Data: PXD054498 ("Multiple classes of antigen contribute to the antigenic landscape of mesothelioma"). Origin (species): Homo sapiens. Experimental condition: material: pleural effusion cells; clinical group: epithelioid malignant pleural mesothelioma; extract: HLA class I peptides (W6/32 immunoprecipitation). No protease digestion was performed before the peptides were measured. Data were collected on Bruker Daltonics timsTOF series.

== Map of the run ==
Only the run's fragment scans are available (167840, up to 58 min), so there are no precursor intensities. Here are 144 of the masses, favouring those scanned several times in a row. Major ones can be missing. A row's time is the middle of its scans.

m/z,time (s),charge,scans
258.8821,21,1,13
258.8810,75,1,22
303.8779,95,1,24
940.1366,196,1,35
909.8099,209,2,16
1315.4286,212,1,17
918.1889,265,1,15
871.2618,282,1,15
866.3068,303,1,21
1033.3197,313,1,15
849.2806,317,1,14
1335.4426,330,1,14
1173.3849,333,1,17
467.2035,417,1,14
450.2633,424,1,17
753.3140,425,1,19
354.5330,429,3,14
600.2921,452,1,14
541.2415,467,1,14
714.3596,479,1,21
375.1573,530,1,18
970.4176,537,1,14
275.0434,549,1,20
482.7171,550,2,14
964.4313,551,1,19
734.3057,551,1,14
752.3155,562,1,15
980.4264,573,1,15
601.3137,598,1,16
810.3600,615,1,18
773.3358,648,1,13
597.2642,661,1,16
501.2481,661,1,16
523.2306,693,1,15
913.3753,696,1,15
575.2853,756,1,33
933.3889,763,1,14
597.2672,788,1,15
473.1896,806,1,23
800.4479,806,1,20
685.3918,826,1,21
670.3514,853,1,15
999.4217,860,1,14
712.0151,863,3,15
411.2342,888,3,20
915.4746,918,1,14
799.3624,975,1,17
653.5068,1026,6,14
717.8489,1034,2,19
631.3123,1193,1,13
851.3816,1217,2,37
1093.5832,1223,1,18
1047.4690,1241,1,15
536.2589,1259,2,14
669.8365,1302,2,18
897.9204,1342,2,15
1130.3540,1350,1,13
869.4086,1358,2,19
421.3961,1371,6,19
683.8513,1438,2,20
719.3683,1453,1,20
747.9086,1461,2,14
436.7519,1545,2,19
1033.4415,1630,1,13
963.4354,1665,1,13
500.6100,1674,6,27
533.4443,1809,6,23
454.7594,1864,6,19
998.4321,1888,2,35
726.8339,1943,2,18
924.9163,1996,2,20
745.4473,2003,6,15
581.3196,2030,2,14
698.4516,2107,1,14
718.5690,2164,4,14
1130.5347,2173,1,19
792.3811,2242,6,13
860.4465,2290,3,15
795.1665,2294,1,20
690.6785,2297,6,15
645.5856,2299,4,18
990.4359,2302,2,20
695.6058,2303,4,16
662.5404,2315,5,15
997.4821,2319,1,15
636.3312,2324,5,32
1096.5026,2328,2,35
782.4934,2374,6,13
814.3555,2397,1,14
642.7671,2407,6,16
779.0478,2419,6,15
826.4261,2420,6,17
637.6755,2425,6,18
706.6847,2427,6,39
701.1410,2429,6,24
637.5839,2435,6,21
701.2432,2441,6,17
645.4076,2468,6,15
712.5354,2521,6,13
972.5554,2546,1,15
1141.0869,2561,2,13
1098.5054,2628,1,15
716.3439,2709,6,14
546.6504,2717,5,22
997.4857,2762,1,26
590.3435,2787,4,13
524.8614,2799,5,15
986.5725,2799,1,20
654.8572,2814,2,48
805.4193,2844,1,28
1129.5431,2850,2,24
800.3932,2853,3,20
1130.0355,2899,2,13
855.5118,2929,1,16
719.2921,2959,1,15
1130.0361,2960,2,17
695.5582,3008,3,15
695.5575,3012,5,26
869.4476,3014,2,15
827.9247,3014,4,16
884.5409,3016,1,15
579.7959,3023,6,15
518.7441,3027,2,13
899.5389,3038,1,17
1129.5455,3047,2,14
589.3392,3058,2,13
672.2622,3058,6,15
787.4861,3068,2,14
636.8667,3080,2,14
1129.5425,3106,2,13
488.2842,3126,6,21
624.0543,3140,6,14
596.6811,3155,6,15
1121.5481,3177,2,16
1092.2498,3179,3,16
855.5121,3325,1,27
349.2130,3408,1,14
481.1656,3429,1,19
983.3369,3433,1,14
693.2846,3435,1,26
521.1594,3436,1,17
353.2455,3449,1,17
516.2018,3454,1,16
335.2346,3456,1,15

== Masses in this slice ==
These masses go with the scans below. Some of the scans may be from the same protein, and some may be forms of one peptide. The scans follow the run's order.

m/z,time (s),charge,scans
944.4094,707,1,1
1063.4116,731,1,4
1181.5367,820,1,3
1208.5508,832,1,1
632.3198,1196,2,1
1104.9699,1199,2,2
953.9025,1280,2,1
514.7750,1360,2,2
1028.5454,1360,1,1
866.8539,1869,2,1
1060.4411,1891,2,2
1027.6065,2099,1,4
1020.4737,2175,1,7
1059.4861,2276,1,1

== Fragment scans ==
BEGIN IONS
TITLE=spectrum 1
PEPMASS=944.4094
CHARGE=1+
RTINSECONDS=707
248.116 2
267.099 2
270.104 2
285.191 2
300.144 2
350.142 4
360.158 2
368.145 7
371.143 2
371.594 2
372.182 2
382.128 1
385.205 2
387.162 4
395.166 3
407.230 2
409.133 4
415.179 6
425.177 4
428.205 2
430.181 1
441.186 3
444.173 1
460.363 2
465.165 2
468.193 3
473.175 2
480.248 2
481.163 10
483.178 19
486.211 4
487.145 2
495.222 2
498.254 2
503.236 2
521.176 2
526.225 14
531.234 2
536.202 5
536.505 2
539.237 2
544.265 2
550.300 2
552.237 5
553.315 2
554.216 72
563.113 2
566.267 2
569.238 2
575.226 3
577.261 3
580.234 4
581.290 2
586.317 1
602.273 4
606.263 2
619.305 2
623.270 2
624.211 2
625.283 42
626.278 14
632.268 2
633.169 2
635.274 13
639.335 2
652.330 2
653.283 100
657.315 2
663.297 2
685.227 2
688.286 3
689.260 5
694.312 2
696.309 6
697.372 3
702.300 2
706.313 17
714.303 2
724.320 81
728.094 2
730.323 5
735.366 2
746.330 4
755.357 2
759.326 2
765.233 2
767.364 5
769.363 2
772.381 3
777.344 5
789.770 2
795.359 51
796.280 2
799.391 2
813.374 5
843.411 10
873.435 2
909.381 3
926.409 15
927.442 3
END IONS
What each peak is:
653.283	b6+
724.320	b7+
554.216	b5+
795.359	b8+
625.283	a6+
483.178	b4+
926.409	parent-H2O+
526.225	a5+
626.278	a6+ isotope
635.274	b6-H2O+
415.179	internal EDAV
777.344	b8-H2O+
767.364	a8+
536.202	b5-H2O+
577.261	y6+
688.286	y7-H2O+
465.165	b4-H2O+
382.128	internal HED
Suggested sequence: THEDAVAAM
Confidence: 98%
Other candidates: n/a
From: Heterogeneous nuclear ribonucleoprotein H (HNRNPH1, P31943) (or a close relative)

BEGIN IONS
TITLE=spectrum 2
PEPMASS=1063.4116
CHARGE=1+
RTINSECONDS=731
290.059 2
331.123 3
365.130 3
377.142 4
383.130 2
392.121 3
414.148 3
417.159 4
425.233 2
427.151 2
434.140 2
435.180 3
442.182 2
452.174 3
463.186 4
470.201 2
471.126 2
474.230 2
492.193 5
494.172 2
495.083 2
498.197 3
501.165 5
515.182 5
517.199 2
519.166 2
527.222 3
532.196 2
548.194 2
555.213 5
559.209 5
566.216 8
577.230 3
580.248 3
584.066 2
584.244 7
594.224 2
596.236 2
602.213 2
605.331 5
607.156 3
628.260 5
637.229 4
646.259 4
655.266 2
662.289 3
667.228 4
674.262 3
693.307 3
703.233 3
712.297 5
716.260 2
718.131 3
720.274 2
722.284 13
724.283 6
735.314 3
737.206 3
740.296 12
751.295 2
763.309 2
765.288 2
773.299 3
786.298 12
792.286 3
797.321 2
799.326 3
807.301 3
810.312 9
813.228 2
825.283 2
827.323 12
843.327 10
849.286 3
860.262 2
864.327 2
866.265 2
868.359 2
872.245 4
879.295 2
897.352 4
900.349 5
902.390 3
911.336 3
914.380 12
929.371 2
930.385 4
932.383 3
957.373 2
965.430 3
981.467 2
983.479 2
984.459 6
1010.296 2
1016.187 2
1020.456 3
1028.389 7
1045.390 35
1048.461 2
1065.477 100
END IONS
What each peak is:
1045.390	parent-H2O+
722.284	b8-H2O+
914.380	b10+
827.323	b9+
740.296	b8+
786.298	y8+
843.327	y9+
810.312	b9-NH3+
566.216	y6+
900.349	y10+
712.297	a8+
555.213	b6+
897.352	b10-NH3+
498.197	b5+
799.326	a9+
452.174	y4+
527.222	a6+
594.224	b7-H2O+
548.194	y6-H2O+
470.201	a5+
Suggested sequence: YGGGYGGQSSM
Confidence: 99%
Other candidates: n/a
From: Heterogeneous nuclear ribonucleoprotein H (HNRNPH1, P31943) (or a close relative)

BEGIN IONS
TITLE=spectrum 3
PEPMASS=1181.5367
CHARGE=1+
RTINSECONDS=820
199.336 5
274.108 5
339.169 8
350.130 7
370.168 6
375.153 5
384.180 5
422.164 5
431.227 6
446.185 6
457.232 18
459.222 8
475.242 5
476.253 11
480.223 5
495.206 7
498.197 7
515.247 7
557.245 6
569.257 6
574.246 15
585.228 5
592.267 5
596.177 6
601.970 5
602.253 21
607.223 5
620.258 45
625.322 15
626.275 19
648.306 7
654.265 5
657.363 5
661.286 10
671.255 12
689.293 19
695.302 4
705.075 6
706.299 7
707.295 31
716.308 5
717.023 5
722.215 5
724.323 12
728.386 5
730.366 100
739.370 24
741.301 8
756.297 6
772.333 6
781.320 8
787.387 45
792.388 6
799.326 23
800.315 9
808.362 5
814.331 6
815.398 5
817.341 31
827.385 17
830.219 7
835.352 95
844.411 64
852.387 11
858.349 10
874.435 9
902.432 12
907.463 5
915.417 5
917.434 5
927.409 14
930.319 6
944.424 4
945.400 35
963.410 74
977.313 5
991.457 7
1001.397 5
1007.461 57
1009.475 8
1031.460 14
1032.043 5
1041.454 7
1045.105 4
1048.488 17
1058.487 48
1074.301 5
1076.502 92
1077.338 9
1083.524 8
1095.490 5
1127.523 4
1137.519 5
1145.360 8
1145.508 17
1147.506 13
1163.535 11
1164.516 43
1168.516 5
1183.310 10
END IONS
What each peak is:
730.366	y7+
835.352	b9+
1076.502	b11+
963.410	b10+
844.411	y9+
1007.461	y10+
1058.487	b11-H2O+
787.387	y8+
620.258	b7+
1164.516	parent-NH3+
945.400	b10-H2O+
707.295	b8+
817.341	b9-H2O+
602.253	b7-H2O+
689.293	b8-H2O+
457.232	y4-H2O+
827.385	y9-NH3+
1048.488	a11+
625.322	internal PASQQL
1163.535	parent-H2O+
592.267	a7+
475.242	y4+
384.180	internal PASQ
Suggested sequence: SSYGGPASQQLS
Confidence: 99%
Other candidates: n/a
From: Heterogeneous nuclear ribonucleoprotein H (HNRNPH1, P31943) (or a close relative)

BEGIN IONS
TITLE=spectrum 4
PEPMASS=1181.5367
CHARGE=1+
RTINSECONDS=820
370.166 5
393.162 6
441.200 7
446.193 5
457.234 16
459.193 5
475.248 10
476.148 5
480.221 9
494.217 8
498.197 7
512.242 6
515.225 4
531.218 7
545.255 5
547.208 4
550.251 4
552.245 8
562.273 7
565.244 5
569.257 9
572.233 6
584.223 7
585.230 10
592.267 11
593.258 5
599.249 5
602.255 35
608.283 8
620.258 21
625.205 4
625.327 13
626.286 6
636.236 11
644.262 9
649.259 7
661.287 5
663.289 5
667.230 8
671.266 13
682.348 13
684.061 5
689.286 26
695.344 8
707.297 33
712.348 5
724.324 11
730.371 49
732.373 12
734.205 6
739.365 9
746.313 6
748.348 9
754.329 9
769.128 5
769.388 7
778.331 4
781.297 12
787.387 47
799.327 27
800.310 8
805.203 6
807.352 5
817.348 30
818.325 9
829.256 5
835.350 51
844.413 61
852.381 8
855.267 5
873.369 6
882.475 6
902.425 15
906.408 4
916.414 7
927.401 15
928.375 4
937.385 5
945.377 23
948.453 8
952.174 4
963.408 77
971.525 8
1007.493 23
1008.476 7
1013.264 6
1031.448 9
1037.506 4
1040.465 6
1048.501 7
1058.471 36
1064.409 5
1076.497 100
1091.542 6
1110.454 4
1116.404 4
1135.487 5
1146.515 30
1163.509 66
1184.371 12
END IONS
Same precursor as scan 3 and at about the same time. Recurring here: scan 3's b8+, b9+, b10+, b11+, y4+, y7+, y8+ and y9+.
What each peak is:
1076.497	b11+
963.408	b10+
1163.509	parent-H2O+
844.413	y9+
835.350	b9+
730.371	y7+
787.387	y8+
1058.471	b11-H2O+
602.255	b7-H2O+
707.297	b8+
817.348	b9-H2O+
689.286	b8-H2O+
620.258	b7+
457.234	y4-H2O+
625.327	internal PASQQL
592.267	a7+
475.248	y4+
818.325	b9-NH3+
562.273	y5+
769.388	y8-H2O+
1048.501	a11+
531.218	b6-H2O+
512.242	internal PASQQ
807.352	a9+
712.348	y7-H2O+
Suggested sequence: SSYGGPASQQLS
Confidence: 99%
Other candidates: n/a
From: Heterogeneous nuclear ribonucleoprotein H (HNRNPH1, P31943) (or a close relative)

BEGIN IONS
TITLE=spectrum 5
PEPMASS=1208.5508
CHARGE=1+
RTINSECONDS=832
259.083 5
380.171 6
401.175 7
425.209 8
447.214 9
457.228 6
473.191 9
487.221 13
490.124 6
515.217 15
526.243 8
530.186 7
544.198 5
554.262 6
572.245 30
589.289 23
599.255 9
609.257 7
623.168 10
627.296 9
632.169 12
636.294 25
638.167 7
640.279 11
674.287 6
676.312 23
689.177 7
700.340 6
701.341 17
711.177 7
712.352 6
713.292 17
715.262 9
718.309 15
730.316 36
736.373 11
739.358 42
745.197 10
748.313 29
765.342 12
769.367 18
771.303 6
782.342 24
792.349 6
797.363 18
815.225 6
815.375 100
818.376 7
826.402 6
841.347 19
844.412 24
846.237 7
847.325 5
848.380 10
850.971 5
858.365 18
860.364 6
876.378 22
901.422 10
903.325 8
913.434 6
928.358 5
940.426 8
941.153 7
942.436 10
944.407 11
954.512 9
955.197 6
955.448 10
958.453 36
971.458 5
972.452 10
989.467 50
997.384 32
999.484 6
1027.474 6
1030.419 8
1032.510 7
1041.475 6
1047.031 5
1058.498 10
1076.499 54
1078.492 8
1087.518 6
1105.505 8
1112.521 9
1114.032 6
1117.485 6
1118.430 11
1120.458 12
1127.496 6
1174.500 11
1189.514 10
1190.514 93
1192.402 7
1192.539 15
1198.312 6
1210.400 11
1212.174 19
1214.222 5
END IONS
What each peak is:
1190.514	parent-H2O+
1076.499	b11+
989.467	b10+
958.453	y11+
730.316	b8-H2O+
572.245	y6-NH3+
748.313	b8+
844.412	y9+
676.312	y7+
589.289	y6+
876.378	b9+
858.365	b9-H2O+
515.217	b6-H2O+
972.452	b10-NH3+
901.422	y10+
848.380	a9+
1058.498	b11-H2O+
940.426	y11-H2O+
826.402	y9-H2O+
971.458	b10-H2O+
Suggested sequence: SYGGPASQQLSGG
Confidence: 99%
Other candidates: n/a
From: Heterogeneous nuclear ribonucleoprotein H (HNRNPH1, P31943) (or a close relative)

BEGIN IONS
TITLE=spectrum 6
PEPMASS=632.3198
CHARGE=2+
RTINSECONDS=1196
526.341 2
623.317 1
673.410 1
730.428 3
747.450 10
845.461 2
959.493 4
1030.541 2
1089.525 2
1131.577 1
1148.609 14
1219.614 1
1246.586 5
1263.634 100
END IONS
What each peak is:
1263.634	parent+
1148.609	y10+
747.450	y6+
959.493	y8-NH3+
730.428	y6-NH3+
526.341	y4-NH3+
845.461	y7-NH3+
1089.525	b10+
1030.541	y9-NH3+
1131.577	y10-NH3+
673.410	y5-NH3+
623.317	parent-H2O++
Suggested sequence: DTANDGFVRLR
Confidence: 90%
Other candidates: n/a
From: Heterogeneous nuclear ribonucleoprotein H (HNRNPH1, P31943) (or a close relative)

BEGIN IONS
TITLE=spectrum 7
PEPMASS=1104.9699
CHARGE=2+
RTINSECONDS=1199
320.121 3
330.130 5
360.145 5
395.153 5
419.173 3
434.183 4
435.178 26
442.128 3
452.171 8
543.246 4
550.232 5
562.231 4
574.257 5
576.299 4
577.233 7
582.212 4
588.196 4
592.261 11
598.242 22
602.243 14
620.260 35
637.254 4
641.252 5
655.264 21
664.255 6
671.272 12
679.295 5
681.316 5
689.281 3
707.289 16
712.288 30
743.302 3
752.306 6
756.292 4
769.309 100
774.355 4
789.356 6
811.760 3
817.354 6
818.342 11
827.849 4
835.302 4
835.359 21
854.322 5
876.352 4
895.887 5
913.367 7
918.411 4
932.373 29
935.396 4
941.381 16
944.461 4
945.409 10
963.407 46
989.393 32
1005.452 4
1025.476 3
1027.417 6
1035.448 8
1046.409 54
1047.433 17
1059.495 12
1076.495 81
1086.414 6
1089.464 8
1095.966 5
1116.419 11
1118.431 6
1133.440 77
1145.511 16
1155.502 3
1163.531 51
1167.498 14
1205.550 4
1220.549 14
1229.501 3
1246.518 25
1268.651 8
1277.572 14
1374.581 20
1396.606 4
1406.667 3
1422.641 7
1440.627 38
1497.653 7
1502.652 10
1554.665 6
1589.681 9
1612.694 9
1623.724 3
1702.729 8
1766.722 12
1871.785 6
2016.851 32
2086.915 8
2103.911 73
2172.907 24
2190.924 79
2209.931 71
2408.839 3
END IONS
Relative to scan 3, the neutral mass is about 1027.40 Da heavier. Shared peaks include scan 3's b7+, b8+, b9+, b10+ and b11+. Shifted by that mass: scan 3's y4+ to 1502.652 (y16+ here), y9+ to 1871.785 (y21+ here).
What each peak is:
769.309	y9+
1076.495	b11+
1133.440	y13+
2103.911	b23+
1046.409	y12+
1163.531	b12+
963.407	b10+
1440.627	b15+
620.260	b7+
2016.851	b22+
989.393	y11+
712.288	y8+
932.373	y10+
435.178	y5+
1246.518	y14+
598.242	y6+
655.264	y7+
835.359	b9+
1374.581	y15+
707.289	b8+
1145.511	b12-H2O+
1277.572	b14+
602.243	b7-H2O+
1220.549	b13+
1059.495	b11-NH3+
818.342	b9-NH3+
1116.419	y13-NH3+
592.261	a7+
1502.652	y16+
945.409	b10-H2O+
1589.681	y17+
2086.915	b23-NH3+
452.171	b5+
1422.641	b15-H2O+
1497.653	b16+
1871.785	y21+
1554.665	b17+
817.354	b9-H2O+
1095.966	parent-H2O++
679.295	a8+
395.153	b4+
360.145	y4-H2O+
637.254	y7-H2O+
1229.501	y14-NH3+
320.121	b3-H2O+
689.281	b8-H2O+
Suggested sequence: SSYGGPASQQLSGGYGGGYGGQSS
Confidence: 99%
Other candidates: n/a
From: Heterogeneous nuclear ribonucleoprotein H (HNRNPH1, P31943) (or a close relative)

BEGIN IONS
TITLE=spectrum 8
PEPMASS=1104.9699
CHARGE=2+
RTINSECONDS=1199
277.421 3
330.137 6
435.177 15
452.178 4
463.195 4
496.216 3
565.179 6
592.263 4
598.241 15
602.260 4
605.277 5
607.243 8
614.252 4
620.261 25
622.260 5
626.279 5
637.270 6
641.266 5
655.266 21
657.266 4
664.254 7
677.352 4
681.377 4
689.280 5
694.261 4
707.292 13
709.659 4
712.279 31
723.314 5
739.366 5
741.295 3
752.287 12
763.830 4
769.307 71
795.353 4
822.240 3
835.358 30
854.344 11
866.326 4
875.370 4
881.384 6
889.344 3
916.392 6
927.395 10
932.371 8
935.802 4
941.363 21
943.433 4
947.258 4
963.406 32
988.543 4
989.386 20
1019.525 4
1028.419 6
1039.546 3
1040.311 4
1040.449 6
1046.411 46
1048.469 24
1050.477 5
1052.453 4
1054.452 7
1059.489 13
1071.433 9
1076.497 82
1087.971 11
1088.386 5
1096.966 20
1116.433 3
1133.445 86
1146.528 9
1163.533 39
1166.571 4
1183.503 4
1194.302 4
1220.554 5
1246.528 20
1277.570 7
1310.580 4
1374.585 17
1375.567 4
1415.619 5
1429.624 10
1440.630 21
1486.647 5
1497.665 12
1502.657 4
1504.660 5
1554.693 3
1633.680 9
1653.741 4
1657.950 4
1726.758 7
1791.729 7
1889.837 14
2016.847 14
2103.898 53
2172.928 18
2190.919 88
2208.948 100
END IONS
Same precursor as scan 7 and at about the same time. Recurring here: that scan's y9+, y10+, y11+, y12+, y13+, y14+, y15+ and y16+.
What each peak is:
2208.948	parent+
1133.445	y13+
1076.497	b11+
769.307	y9+
2103.898	b23+
1046.411	y12+
1163.533	b12+
963.406	b10+
712.279	y8+
835.358	b9+
620.261	b7+
1440.630	b15+
655.266	y7+
1246.528	y14+
989.386	y11+
1374.585	y15+
435.177	y5+
598.241	y6+
2016.847	b22+
707.292	b8+
1059.489	b11-NH3+
752.287	y9-NH3+
1497.665	b16+
1146.528	b12-NH3+
932.371	y10+
1277.570	b14+
330.137	internal GGQS
637.270	y7-H2O+
1028.419	y12-H2O+
689.280	b8-H2O+
1220.554	b13+
694.261	y8-H2O+
602.260	b7-H2O+
452.178	b5+
592.263	a7+
1502.657	y16+
1375.567	y15+ isotope
1554.693	b17+
1116.433	y13-NH3+
Suggested sequence: SSYGGPASQQLSGGYGGGYGGQSS
Confidence: 99%
Other candidates: n/a
From: Heterogeneous nuclear ribonucleoprotein H (HNRNPH1, P31943) (or a close relative)

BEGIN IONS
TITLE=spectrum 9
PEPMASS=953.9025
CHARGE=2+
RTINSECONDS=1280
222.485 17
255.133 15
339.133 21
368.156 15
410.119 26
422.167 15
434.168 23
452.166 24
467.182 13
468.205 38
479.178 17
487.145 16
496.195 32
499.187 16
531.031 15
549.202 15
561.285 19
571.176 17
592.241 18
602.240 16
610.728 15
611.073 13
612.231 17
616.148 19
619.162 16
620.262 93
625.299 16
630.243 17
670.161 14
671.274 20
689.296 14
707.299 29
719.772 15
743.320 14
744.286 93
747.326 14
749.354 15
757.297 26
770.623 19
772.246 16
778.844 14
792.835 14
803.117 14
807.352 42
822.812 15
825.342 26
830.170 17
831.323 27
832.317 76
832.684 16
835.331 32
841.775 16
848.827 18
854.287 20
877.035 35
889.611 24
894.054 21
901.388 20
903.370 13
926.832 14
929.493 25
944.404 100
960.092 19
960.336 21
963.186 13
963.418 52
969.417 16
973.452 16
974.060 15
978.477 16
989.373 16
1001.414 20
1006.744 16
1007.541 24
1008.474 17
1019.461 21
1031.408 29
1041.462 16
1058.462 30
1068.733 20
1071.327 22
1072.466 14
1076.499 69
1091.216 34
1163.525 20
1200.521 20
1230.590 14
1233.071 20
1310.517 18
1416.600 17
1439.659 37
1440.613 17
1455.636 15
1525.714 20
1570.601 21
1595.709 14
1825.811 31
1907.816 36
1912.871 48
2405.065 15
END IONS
Compared with scan 7, this peptide measures about 302.13 Da lighter. Recurring here: that scan's b5+, b7+, b8+, b10+, b11+, b12+ and b15+. Shifted by that mass: scan 7's y9+ to 467.182 (y6+ here), y10+ to 630.243 (y7+ here), y12+ to 744.286 (y9+ here), y13+ to 831.323 (y10+ here), y14+ to 944.404 (y11+ here).
What each peak is:
944.404	y11+
744.286	y9+
620.262	b7+
1076.499	b11+
963.418	b10+
807.352	a9+
835.331	b9+
1058.462	b11-H2O+
707.299	b8+
831.323	y10+
452.166	b5+
434.168	b5-H2O+
1200.521	y13+
1163.525	b12+
630.243	y7+
1440.613	b15+
602.240	b7-H2O+
1455.636	y16+
1072.466	y12+
689.296	b8-H2O+
467.182	y6+
Suggested sequence: SSYGGPASQQLSGGYGGGYGG
Confidence: 90%
Other candidates: n/a
From: Heterogeneous nuclear ribonucleoprotein H (HNRNPH1, P31943) (or a close relative)

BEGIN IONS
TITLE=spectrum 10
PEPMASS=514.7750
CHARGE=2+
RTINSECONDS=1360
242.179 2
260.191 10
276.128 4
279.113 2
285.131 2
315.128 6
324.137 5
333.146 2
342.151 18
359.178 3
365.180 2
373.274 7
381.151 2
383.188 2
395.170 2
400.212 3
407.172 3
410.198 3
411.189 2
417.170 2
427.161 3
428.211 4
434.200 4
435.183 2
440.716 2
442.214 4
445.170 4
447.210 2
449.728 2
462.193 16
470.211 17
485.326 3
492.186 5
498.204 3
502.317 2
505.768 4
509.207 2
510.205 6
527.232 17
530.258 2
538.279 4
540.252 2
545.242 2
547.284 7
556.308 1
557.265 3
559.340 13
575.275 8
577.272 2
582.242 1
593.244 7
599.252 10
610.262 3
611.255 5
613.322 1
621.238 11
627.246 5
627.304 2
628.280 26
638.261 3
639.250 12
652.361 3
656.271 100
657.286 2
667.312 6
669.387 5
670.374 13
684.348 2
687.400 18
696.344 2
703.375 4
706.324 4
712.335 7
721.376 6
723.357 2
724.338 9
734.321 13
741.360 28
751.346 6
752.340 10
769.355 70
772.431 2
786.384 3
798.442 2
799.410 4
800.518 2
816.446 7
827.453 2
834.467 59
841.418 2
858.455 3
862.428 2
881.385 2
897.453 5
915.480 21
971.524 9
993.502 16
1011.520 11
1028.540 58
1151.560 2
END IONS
What each peak is:
656.271	b6+
769.355	b7+
834.467	y7+
1028.540	parent+
741.360	a7+
628.280	a6+
342.151	b3+
687.400	y6+
527.232	b5+
470.211	b4+
462.193	internal FQGE
559.340	y5+
670.374	y6-NH3+
639.250	b6-NH3+
752.340	b7-NH3+
260.191	y2+
971.524	y8+
816.446	y7-H2O+
373.274	y3+
510.205	b5-NH3+
315.128	internal QGE
751.346	b7-H2O+
324.137	b3-H2O+
897.453	b8+
669.387	y6-H2O+
505.768	parent-H2O++
276.128	internal FQ
442.214	a4+
428.211	internal QGEI
638.261	b6-H2O+
440.716	b8-NH3++
285.131	internal HF
502.317	y4+
Suggested sequence: GHFQGEIKL
Confidence: 99%
Other candidates: n/a
From: Phosphatidylinositol 3,4,5-trisphosphate 5-phosphatase 1 (INPP5D, Q92835)

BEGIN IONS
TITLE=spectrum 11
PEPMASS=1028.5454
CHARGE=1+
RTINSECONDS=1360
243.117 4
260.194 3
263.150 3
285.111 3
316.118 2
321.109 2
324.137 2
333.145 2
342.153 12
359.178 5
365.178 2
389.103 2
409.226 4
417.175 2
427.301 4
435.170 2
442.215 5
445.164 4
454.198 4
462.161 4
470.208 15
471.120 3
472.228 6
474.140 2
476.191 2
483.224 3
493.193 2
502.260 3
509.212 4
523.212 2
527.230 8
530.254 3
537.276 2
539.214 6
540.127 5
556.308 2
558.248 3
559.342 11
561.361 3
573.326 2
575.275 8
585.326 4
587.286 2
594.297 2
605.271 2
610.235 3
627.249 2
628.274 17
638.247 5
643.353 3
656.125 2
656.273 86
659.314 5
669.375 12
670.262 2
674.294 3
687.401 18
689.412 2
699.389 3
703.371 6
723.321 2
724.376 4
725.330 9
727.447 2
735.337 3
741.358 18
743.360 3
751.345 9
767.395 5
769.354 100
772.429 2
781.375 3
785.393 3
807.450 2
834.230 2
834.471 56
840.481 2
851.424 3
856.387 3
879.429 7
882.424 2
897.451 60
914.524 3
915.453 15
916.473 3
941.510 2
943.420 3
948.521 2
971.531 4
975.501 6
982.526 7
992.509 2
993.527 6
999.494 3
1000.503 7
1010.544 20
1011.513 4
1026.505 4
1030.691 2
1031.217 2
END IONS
Same neutral mass as scan 10, at another charge and at about the same time. Shared peaks include that scan's b6+, b7+, b8+, y2+, y5+, y6+, y7+ and y8+.
What each peak is:
769.354	b7+
656.273	b6+
897.451	b8+
834.471	y7+
1010.544	parent-H2O+
741.358	a7+
687.401	y6+
628.274	a6+
470.208	b4+
669.375	y6-H2O+
342.153	b3+
559.342	y5+
751.345	b7-H2O+
527.230	b5+
879.429	b8-H2O+
442.215	a4+
509.212	b5-H2O+
971.531	y8+
1011.513	parent-NH3+
260.194	y2+
Suggested sequence: GHFQGEIKL
Confidence: 99%
Other candidates: n/a
From: Phosphatidylinositol 3,4,5-trisphosphate 5-phosphatase 1 (INPP5D, Q92835)

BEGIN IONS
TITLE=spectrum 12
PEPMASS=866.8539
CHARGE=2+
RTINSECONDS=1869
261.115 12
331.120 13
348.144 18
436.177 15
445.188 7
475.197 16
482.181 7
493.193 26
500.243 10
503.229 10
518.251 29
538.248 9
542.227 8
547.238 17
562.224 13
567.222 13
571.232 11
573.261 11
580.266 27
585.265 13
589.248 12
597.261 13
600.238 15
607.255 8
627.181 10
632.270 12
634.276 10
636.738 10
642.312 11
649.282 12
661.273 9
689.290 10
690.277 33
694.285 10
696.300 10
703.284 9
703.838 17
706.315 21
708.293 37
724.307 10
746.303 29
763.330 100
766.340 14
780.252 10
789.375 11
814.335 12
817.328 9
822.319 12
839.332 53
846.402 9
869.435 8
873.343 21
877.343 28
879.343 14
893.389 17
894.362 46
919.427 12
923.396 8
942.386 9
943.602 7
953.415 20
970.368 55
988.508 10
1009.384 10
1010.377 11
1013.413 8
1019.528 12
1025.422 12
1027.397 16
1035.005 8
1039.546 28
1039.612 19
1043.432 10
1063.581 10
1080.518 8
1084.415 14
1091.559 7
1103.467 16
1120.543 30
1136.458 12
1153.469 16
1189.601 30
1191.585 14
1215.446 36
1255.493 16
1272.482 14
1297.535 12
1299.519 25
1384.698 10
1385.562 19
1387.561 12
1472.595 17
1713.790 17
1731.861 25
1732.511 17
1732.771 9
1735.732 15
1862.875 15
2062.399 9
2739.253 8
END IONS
What each peak is:
763.330	y8+
970.368	b10+
839.332	b9+
894.362	y9+
708.293	b8+
1215.446	b13+
690.277	b8-H2O+
518.251	y5+
746.303	y8-NH3+
877.343	y9-NH3+
493.193	b6+
706.315	y7+
1385.562	b15+
348.144	y3+
1472.595	b16+
1027.397	b11+
1153.469	y11+
475.197	b6-H2O+
436.177	b5+
1272.482	b14+
1084.415	b12+
331.120	y3-NH3+
562.224	b7-H2O+
1025.422	y10+
649.282	y6+
1297.535	y13+
1136.458	y11-NH3+
632.270	y6-NH3+
822.319	b9-NH3+
261.115	y2+
1010.377	b11-NH3+
500.243	y5-H2O+
1009.384	b11-H2O+
689.290	y7-NH3+
942.386	a10+
Suggested sequence: SGGAYGSQMMGGMGLSNQ
Confidence: 99%
Other candidates: n/a
From: Heterogeneous nuclear ribonucleoprotein H (HNRNPH1, P31943) (or a close relative)

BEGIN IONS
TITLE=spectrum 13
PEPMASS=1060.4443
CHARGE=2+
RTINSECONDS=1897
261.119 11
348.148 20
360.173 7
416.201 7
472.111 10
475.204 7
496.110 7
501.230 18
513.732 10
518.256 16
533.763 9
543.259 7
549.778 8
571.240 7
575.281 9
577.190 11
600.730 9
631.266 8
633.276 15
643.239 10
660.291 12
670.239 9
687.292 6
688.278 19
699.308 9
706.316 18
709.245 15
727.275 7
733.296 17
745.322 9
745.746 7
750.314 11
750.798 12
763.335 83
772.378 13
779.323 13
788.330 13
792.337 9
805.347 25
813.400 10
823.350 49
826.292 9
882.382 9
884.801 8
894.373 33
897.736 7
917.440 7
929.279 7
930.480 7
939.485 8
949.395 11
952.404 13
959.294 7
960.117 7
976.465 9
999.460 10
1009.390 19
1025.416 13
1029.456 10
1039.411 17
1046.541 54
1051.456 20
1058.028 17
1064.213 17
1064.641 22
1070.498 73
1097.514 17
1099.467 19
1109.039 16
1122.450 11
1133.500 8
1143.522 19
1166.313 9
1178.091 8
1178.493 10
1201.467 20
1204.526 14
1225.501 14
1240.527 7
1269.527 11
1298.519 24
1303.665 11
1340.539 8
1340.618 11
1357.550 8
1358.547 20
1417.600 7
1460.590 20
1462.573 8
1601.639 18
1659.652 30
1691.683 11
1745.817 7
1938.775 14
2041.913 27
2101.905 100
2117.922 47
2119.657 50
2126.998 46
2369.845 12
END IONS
Relative to scan 12, the neutral mass is about 387.18 Da heavier. Shared peaks include scan 12's y2+, y3+, y5+, y7+, y8+, y9+ and y10+. Moved by the same mass: scan 12's b5+ to 823.350 (b10+ here), b10+ to 1357.550 (b15+ here), b14+ to 1659.652 (b19+ here).
What each peak is:
763.335	y8+
823.350	b10+
894.373	y9+
1659.652	b19+
805.347	b10-H2O+
348.148	y3+
1460.590	y14+
1051.456	parent-H2O++
501.230	y5-NH3+
706.316	y7+
518.256	y5+
1025.416	y10+
660.291	b9+
949.395	b12-H2O+
261.119	y2+
745.322	y8-H2O+
1340.539	b15-NH3+
1357.550	b15+
571.240	b8-H2O+
1240.527	y12+
475.204	b6+
Suggested sequence: STAGASGGAYGSQMMGGMGLSNQ
Confidence: 99%
Other candidates: n/a
From: Heterogeneous nuclear ribonucleoprotein H (HNRNPH1, P31943) (or a close relative)

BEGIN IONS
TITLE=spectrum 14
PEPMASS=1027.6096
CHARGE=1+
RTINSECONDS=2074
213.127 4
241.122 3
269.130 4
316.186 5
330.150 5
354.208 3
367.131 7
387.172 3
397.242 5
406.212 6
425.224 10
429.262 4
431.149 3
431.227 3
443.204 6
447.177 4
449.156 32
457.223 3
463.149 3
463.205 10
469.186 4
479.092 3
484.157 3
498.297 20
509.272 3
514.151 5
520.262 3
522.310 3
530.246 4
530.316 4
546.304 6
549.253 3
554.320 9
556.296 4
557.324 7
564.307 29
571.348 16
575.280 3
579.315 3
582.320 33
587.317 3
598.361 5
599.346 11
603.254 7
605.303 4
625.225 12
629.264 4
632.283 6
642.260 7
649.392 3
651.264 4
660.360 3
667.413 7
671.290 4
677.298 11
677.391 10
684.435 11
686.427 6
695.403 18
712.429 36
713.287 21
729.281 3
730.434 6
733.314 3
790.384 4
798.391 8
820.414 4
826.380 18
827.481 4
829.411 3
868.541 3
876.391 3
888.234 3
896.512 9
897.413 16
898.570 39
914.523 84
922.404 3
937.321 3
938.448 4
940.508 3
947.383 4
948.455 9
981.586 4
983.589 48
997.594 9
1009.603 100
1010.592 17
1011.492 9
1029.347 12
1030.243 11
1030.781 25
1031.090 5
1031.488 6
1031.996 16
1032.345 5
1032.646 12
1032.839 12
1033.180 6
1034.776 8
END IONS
What each peak is:
1009.603	parent-H2O+
898.570	y8+
712.429	b6+
582.320	b5-NH3+
498.297	b4+
695.403	b6-NH3+
1010.592	parent-NH3+
571.348	a5+
599.346	b5+
684.435	a6+
896.512	b8+
686.427	y6+
316.186	y3+
429.262	y4+
530.316	y5+
Suggested sequence: EVIRTLPSL
Confidence: 99%
Other candidates: n/a
From: Phosphatidylinositol 3,4,5-trisphosphate 5-phosphatase 1 (INPP5D, Q92835)
Apparently also in the isolation window: NHDFQALAL/1 at m/z 1028.51, with b3+ 367.131, b5+ 642.260, b6+ 713.287, b7+ 826.380, b8+ 897.413

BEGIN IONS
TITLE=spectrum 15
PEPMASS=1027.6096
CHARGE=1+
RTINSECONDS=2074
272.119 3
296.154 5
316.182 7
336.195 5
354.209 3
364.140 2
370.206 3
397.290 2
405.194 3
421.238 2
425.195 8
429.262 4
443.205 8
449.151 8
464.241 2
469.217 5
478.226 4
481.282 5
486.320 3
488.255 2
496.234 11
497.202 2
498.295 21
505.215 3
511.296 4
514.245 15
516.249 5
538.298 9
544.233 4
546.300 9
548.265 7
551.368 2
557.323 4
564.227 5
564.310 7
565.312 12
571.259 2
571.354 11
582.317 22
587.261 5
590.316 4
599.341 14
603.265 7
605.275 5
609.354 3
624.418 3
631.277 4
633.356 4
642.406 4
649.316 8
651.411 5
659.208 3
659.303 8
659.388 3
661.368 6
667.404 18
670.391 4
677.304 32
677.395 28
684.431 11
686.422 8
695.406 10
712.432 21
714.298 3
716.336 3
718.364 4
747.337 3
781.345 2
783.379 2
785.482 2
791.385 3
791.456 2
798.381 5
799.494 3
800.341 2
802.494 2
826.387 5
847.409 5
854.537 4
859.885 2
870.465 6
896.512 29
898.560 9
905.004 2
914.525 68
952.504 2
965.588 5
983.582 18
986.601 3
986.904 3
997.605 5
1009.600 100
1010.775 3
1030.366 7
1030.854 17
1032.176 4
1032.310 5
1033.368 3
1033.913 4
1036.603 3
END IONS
The same precursor as scan 14 and at about the same time. Shared peaks include scan 14's b4+, b5+, b6+, b8+, y3+, y4+, y6+ and y8+.
What each peak is:
1009.600	parent-H2O+
896.512	b8+
582.317	b5-NH3+
498.295	b4+
712.432	b6+
599.341	b5+
571.354	a5+
684.431	a6+
695.406	b6-NH3+
898.560	y8+
686.422	y6+
316.182	y3+
481.282	b4-NH3+
429.262	y4+
799.494	y7+
791.456	b7-H2O+
Suggested sequence: EVIRTLPSL
Confidence: 99%
Other candidates: n/a
From: Phosphatidylinositol 3,4,5-trisphosphate 5-phosphatase 1 (INPP5D, Q92835)
Apparently also in the isolation window: EIAEAYLGY/1 at m/z 1028.49, with b4+ 443.205, b5+ 514.245, b6+ 677.304, b8+ 847.409

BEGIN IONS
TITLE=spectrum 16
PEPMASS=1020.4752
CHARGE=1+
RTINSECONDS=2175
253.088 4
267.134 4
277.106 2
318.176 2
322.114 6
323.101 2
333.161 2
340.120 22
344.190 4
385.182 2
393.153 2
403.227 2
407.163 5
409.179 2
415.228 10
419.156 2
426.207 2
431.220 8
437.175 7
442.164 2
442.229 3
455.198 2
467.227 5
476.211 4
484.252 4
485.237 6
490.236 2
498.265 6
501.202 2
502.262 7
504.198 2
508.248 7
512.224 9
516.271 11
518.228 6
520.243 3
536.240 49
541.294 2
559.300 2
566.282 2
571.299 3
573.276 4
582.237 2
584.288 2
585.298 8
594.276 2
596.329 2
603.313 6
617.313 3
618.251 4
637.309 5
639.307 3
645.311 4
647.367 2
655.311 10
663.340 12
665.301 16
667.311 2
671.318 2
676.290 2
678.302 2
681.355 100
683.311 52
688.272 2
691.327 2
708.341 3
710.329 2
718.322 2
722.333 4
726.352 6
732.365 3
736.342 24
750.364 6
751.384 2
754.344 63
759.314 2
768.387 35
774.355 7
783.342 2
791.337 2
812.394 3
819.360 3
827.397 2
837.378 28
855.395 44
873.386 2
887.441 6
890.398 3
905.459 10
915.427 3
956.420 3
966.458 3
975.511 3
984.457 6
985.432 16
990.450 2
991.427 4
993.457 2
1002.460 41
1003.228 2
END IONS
What each peak is:
681.355	y6+
754.344	b7+
683.311	b6+
536.240	b5+
855.395	b8+
1002.460	parent-H2O+
768.387	y7+
837.378	b8-H2O+
736.342	b7-H2O+
340.120	b3+
665.301	b6-H2O+
663.340	y6-H2O+
516.271	internal PVFAT
655.311	a6+
905.459	y8+
415.228	internal PVFA
431.220	internal SPVF
508.248	a5+
437.175	b4+
485.237	y4+
887.441	y8-H2O+
750.364	y7-H2O+
726.352	a7+
518.228	b5-H2O+
467.227	y4-H2O+
267.134	y2+
253.088	b2+
344.190	internal PVF
566.282	y5-H2O+
409.179	a4+
419.156	b4-H2O+
827.397	a8+
318.176	internal VFA
Suggested sequence: DHSPVFATF
Confidence: 99%
Other candidates: n/a
From: Phosphatidylinositol 3,4,5-trisphosphate 5-phosphatase 1 (INPP5D, Q92835)

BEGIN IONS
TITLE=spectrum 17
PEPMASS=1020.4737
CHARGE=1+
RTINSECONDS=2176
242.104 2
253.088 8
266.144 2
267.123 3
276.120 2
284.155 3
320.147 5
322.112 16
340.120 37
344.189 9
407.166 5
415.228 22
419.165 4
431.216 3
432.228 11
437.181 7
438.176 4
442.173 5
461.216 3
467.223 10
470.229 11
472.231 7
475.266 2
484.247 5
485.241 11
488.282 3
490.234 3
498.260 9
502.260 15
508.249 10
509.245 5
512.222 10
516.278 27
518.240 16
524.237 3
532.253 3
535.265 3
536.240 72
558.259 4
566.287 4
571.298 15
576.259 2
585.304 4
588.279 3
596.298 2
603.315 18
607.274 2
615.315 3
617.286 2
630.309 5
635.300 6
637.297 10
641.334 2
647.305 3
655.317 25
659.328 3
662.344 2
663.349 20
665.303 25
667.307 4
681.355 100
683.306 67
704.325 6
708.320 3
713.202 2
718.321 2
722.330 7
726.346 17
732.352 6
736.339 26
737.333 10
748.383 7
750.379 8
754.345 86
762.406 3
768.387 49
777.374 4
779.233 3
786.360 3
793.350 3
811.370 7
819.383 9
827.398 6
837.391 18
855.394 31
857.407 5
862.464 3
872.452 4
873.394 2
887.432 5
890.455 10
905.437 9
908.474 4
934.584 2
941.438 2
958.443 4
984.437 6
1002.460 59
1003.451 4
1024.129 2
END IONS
The same precursor as scan 16 and at about the same time. The peaks in common include that scan's b4+, b5+, b6+, b7+, b8+, y4+, y6+ and y7+.
What each peak is:
681.355	y6+
754.345	b7+
536.240	b5+
683.306	b6+
1002.460	parent-H2O+
768.387	y7+
340.120	b3+
855.394	b8+
516.278	internal PVFAT
736.339	b7-H2O+
665.303	b6-H2O+
655.317	a6+
415.228	internal PVFA
663.349	y6-H2O+
837.391	b8-H2O+
726.346	a7+
518.240	b5-H2O+
485.241	y4+
737.333	b7-H2O+ isotope
467.223	y4-H2O+
508.249	a5+
344.189	internal PVF
905.437	y8+
253.088	b2+
750.379	y7-H2O+
437.181	b4+
827.398	a8+
509.245	a5+ isotope
887.432	y8-H2O+
1003.451	parent-NH3+
419.165	b4-H2O+
566.287	y5-H2O+
284.155	internal SPV
266.144	internal SPV-H2O
Suggested sequence: DHSPVFATF
Confidence: 99%
Other candidates: n/a
From: Phosphatidylinositol 3,4,5-trisphosphate 5-phosphatase 1 (INPP5D, Q92835)

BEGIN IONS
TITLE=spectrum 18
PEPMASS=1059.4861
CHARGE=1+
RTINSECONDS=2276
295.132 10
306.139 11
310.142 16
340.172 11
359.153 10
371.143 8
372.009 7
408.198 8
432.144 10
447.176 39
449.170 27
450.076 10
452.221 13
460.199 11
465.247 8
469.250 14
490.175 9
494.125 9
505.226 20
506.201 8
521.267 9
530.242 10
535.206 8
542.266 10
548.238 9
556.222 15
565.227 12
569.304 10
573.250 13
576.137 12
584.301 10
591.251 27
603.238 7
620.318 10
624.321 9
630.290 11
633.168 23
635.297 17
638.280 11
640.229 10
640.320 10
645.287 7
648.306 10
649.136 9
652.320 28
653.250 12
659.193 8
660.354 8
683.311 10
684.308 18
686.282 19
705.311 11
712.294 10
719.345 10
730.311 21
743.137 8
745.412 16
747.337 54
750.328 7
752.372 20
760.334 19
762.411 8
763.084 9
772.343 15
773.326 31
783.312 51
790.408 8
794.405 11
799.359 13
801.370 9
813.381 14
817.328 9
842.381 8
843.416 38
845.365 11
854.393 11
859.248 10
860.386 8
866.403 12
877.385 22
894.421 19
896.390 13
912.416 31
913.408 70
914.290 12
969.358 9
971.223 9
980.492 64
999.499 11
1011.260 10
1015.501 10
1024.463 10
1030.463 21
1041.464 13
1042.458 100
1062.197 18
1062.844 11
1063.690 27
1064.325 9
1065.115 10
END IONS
What each peak is:
1042.458	parent-NH3+
747.337	b7+
843.416	y7+
591.251	b6+
877.385	b8-NH3+
730.311	b7-NH3+
894.421	b8+
469.250	y3+
1041.464	parent-H2O+
866.403	a8+
460.199	b5+
719.345	a7+
Suggested sequence: SEGVSMRFF
Confidence: 99%
Other candidates: n/a
From: Phosphatidylinositol 3,4,5-trisphosphate 5-phosphatase 1 (INPP5D, Q92835)

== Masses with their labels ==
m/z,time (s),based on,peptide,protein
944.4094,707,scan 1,THEDAVAAM,HNRNPH1 (or a close relative)
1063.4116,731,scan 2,YGGGYGGQSSM,HNRNPH1 (or a close relative)
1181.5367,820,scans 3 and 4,SSYGGPASQQLS,HNRNPH1 (or a close relative)
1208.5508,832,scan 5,SYGGPASQQLSGG,HNRNPH1 (or a close relative)
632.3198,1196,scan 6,DTANDGFVRLR,HNRNPH1 (or a close relative)
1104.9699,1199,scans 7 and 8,SSYGGPASQQLSGGYGGGYGGQSS,HNRNPH1 (or a close relative)
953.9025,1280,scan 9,SSYGGPASQQLSGGYGGGYGG,HNRNPH1 (or a close relative)
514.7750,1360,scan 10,GHFQGEIKL,INPP5D
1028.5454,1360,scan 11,GHFQGEIKL,INPP5D
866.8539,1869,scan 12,SGGAYGSQMMGGMGLSNQ,HNRNPH1 (or a close relative)
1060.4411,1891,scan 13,STAGASGGAYGSQMMGGMGLSNQ,HNRNPH1 (or a close relative)
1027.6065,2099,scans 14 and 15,EVIRTLPSL,INPP5D
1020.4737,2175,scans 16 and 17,DHSPVFATF,INPP5D
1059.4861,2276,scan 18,SEGVSMRFF,INPP5D

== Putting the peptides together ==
- Scans 1, 2, 3, 4, 5, 6, 7, 8, 9, 12 and 13: 9 peptides of Heterogeneous nuclear ribonucleoprotein H (HNRNPH1, P31943). These scans cover residues 106-116, 337-345 and 383-430 of its 449 residues. Each could also come from a close relative.
- Scans 10, 11, 14, 15, 16, 17 and 18: 4 peptides of Phosphatidylinositol 3,4,5-trisphosphate 5-phosphatase 1 (INPP5D, Q92835). These scans cover residues 68-76, 223-231, 700-708 and 845-853 of its 1189 residues.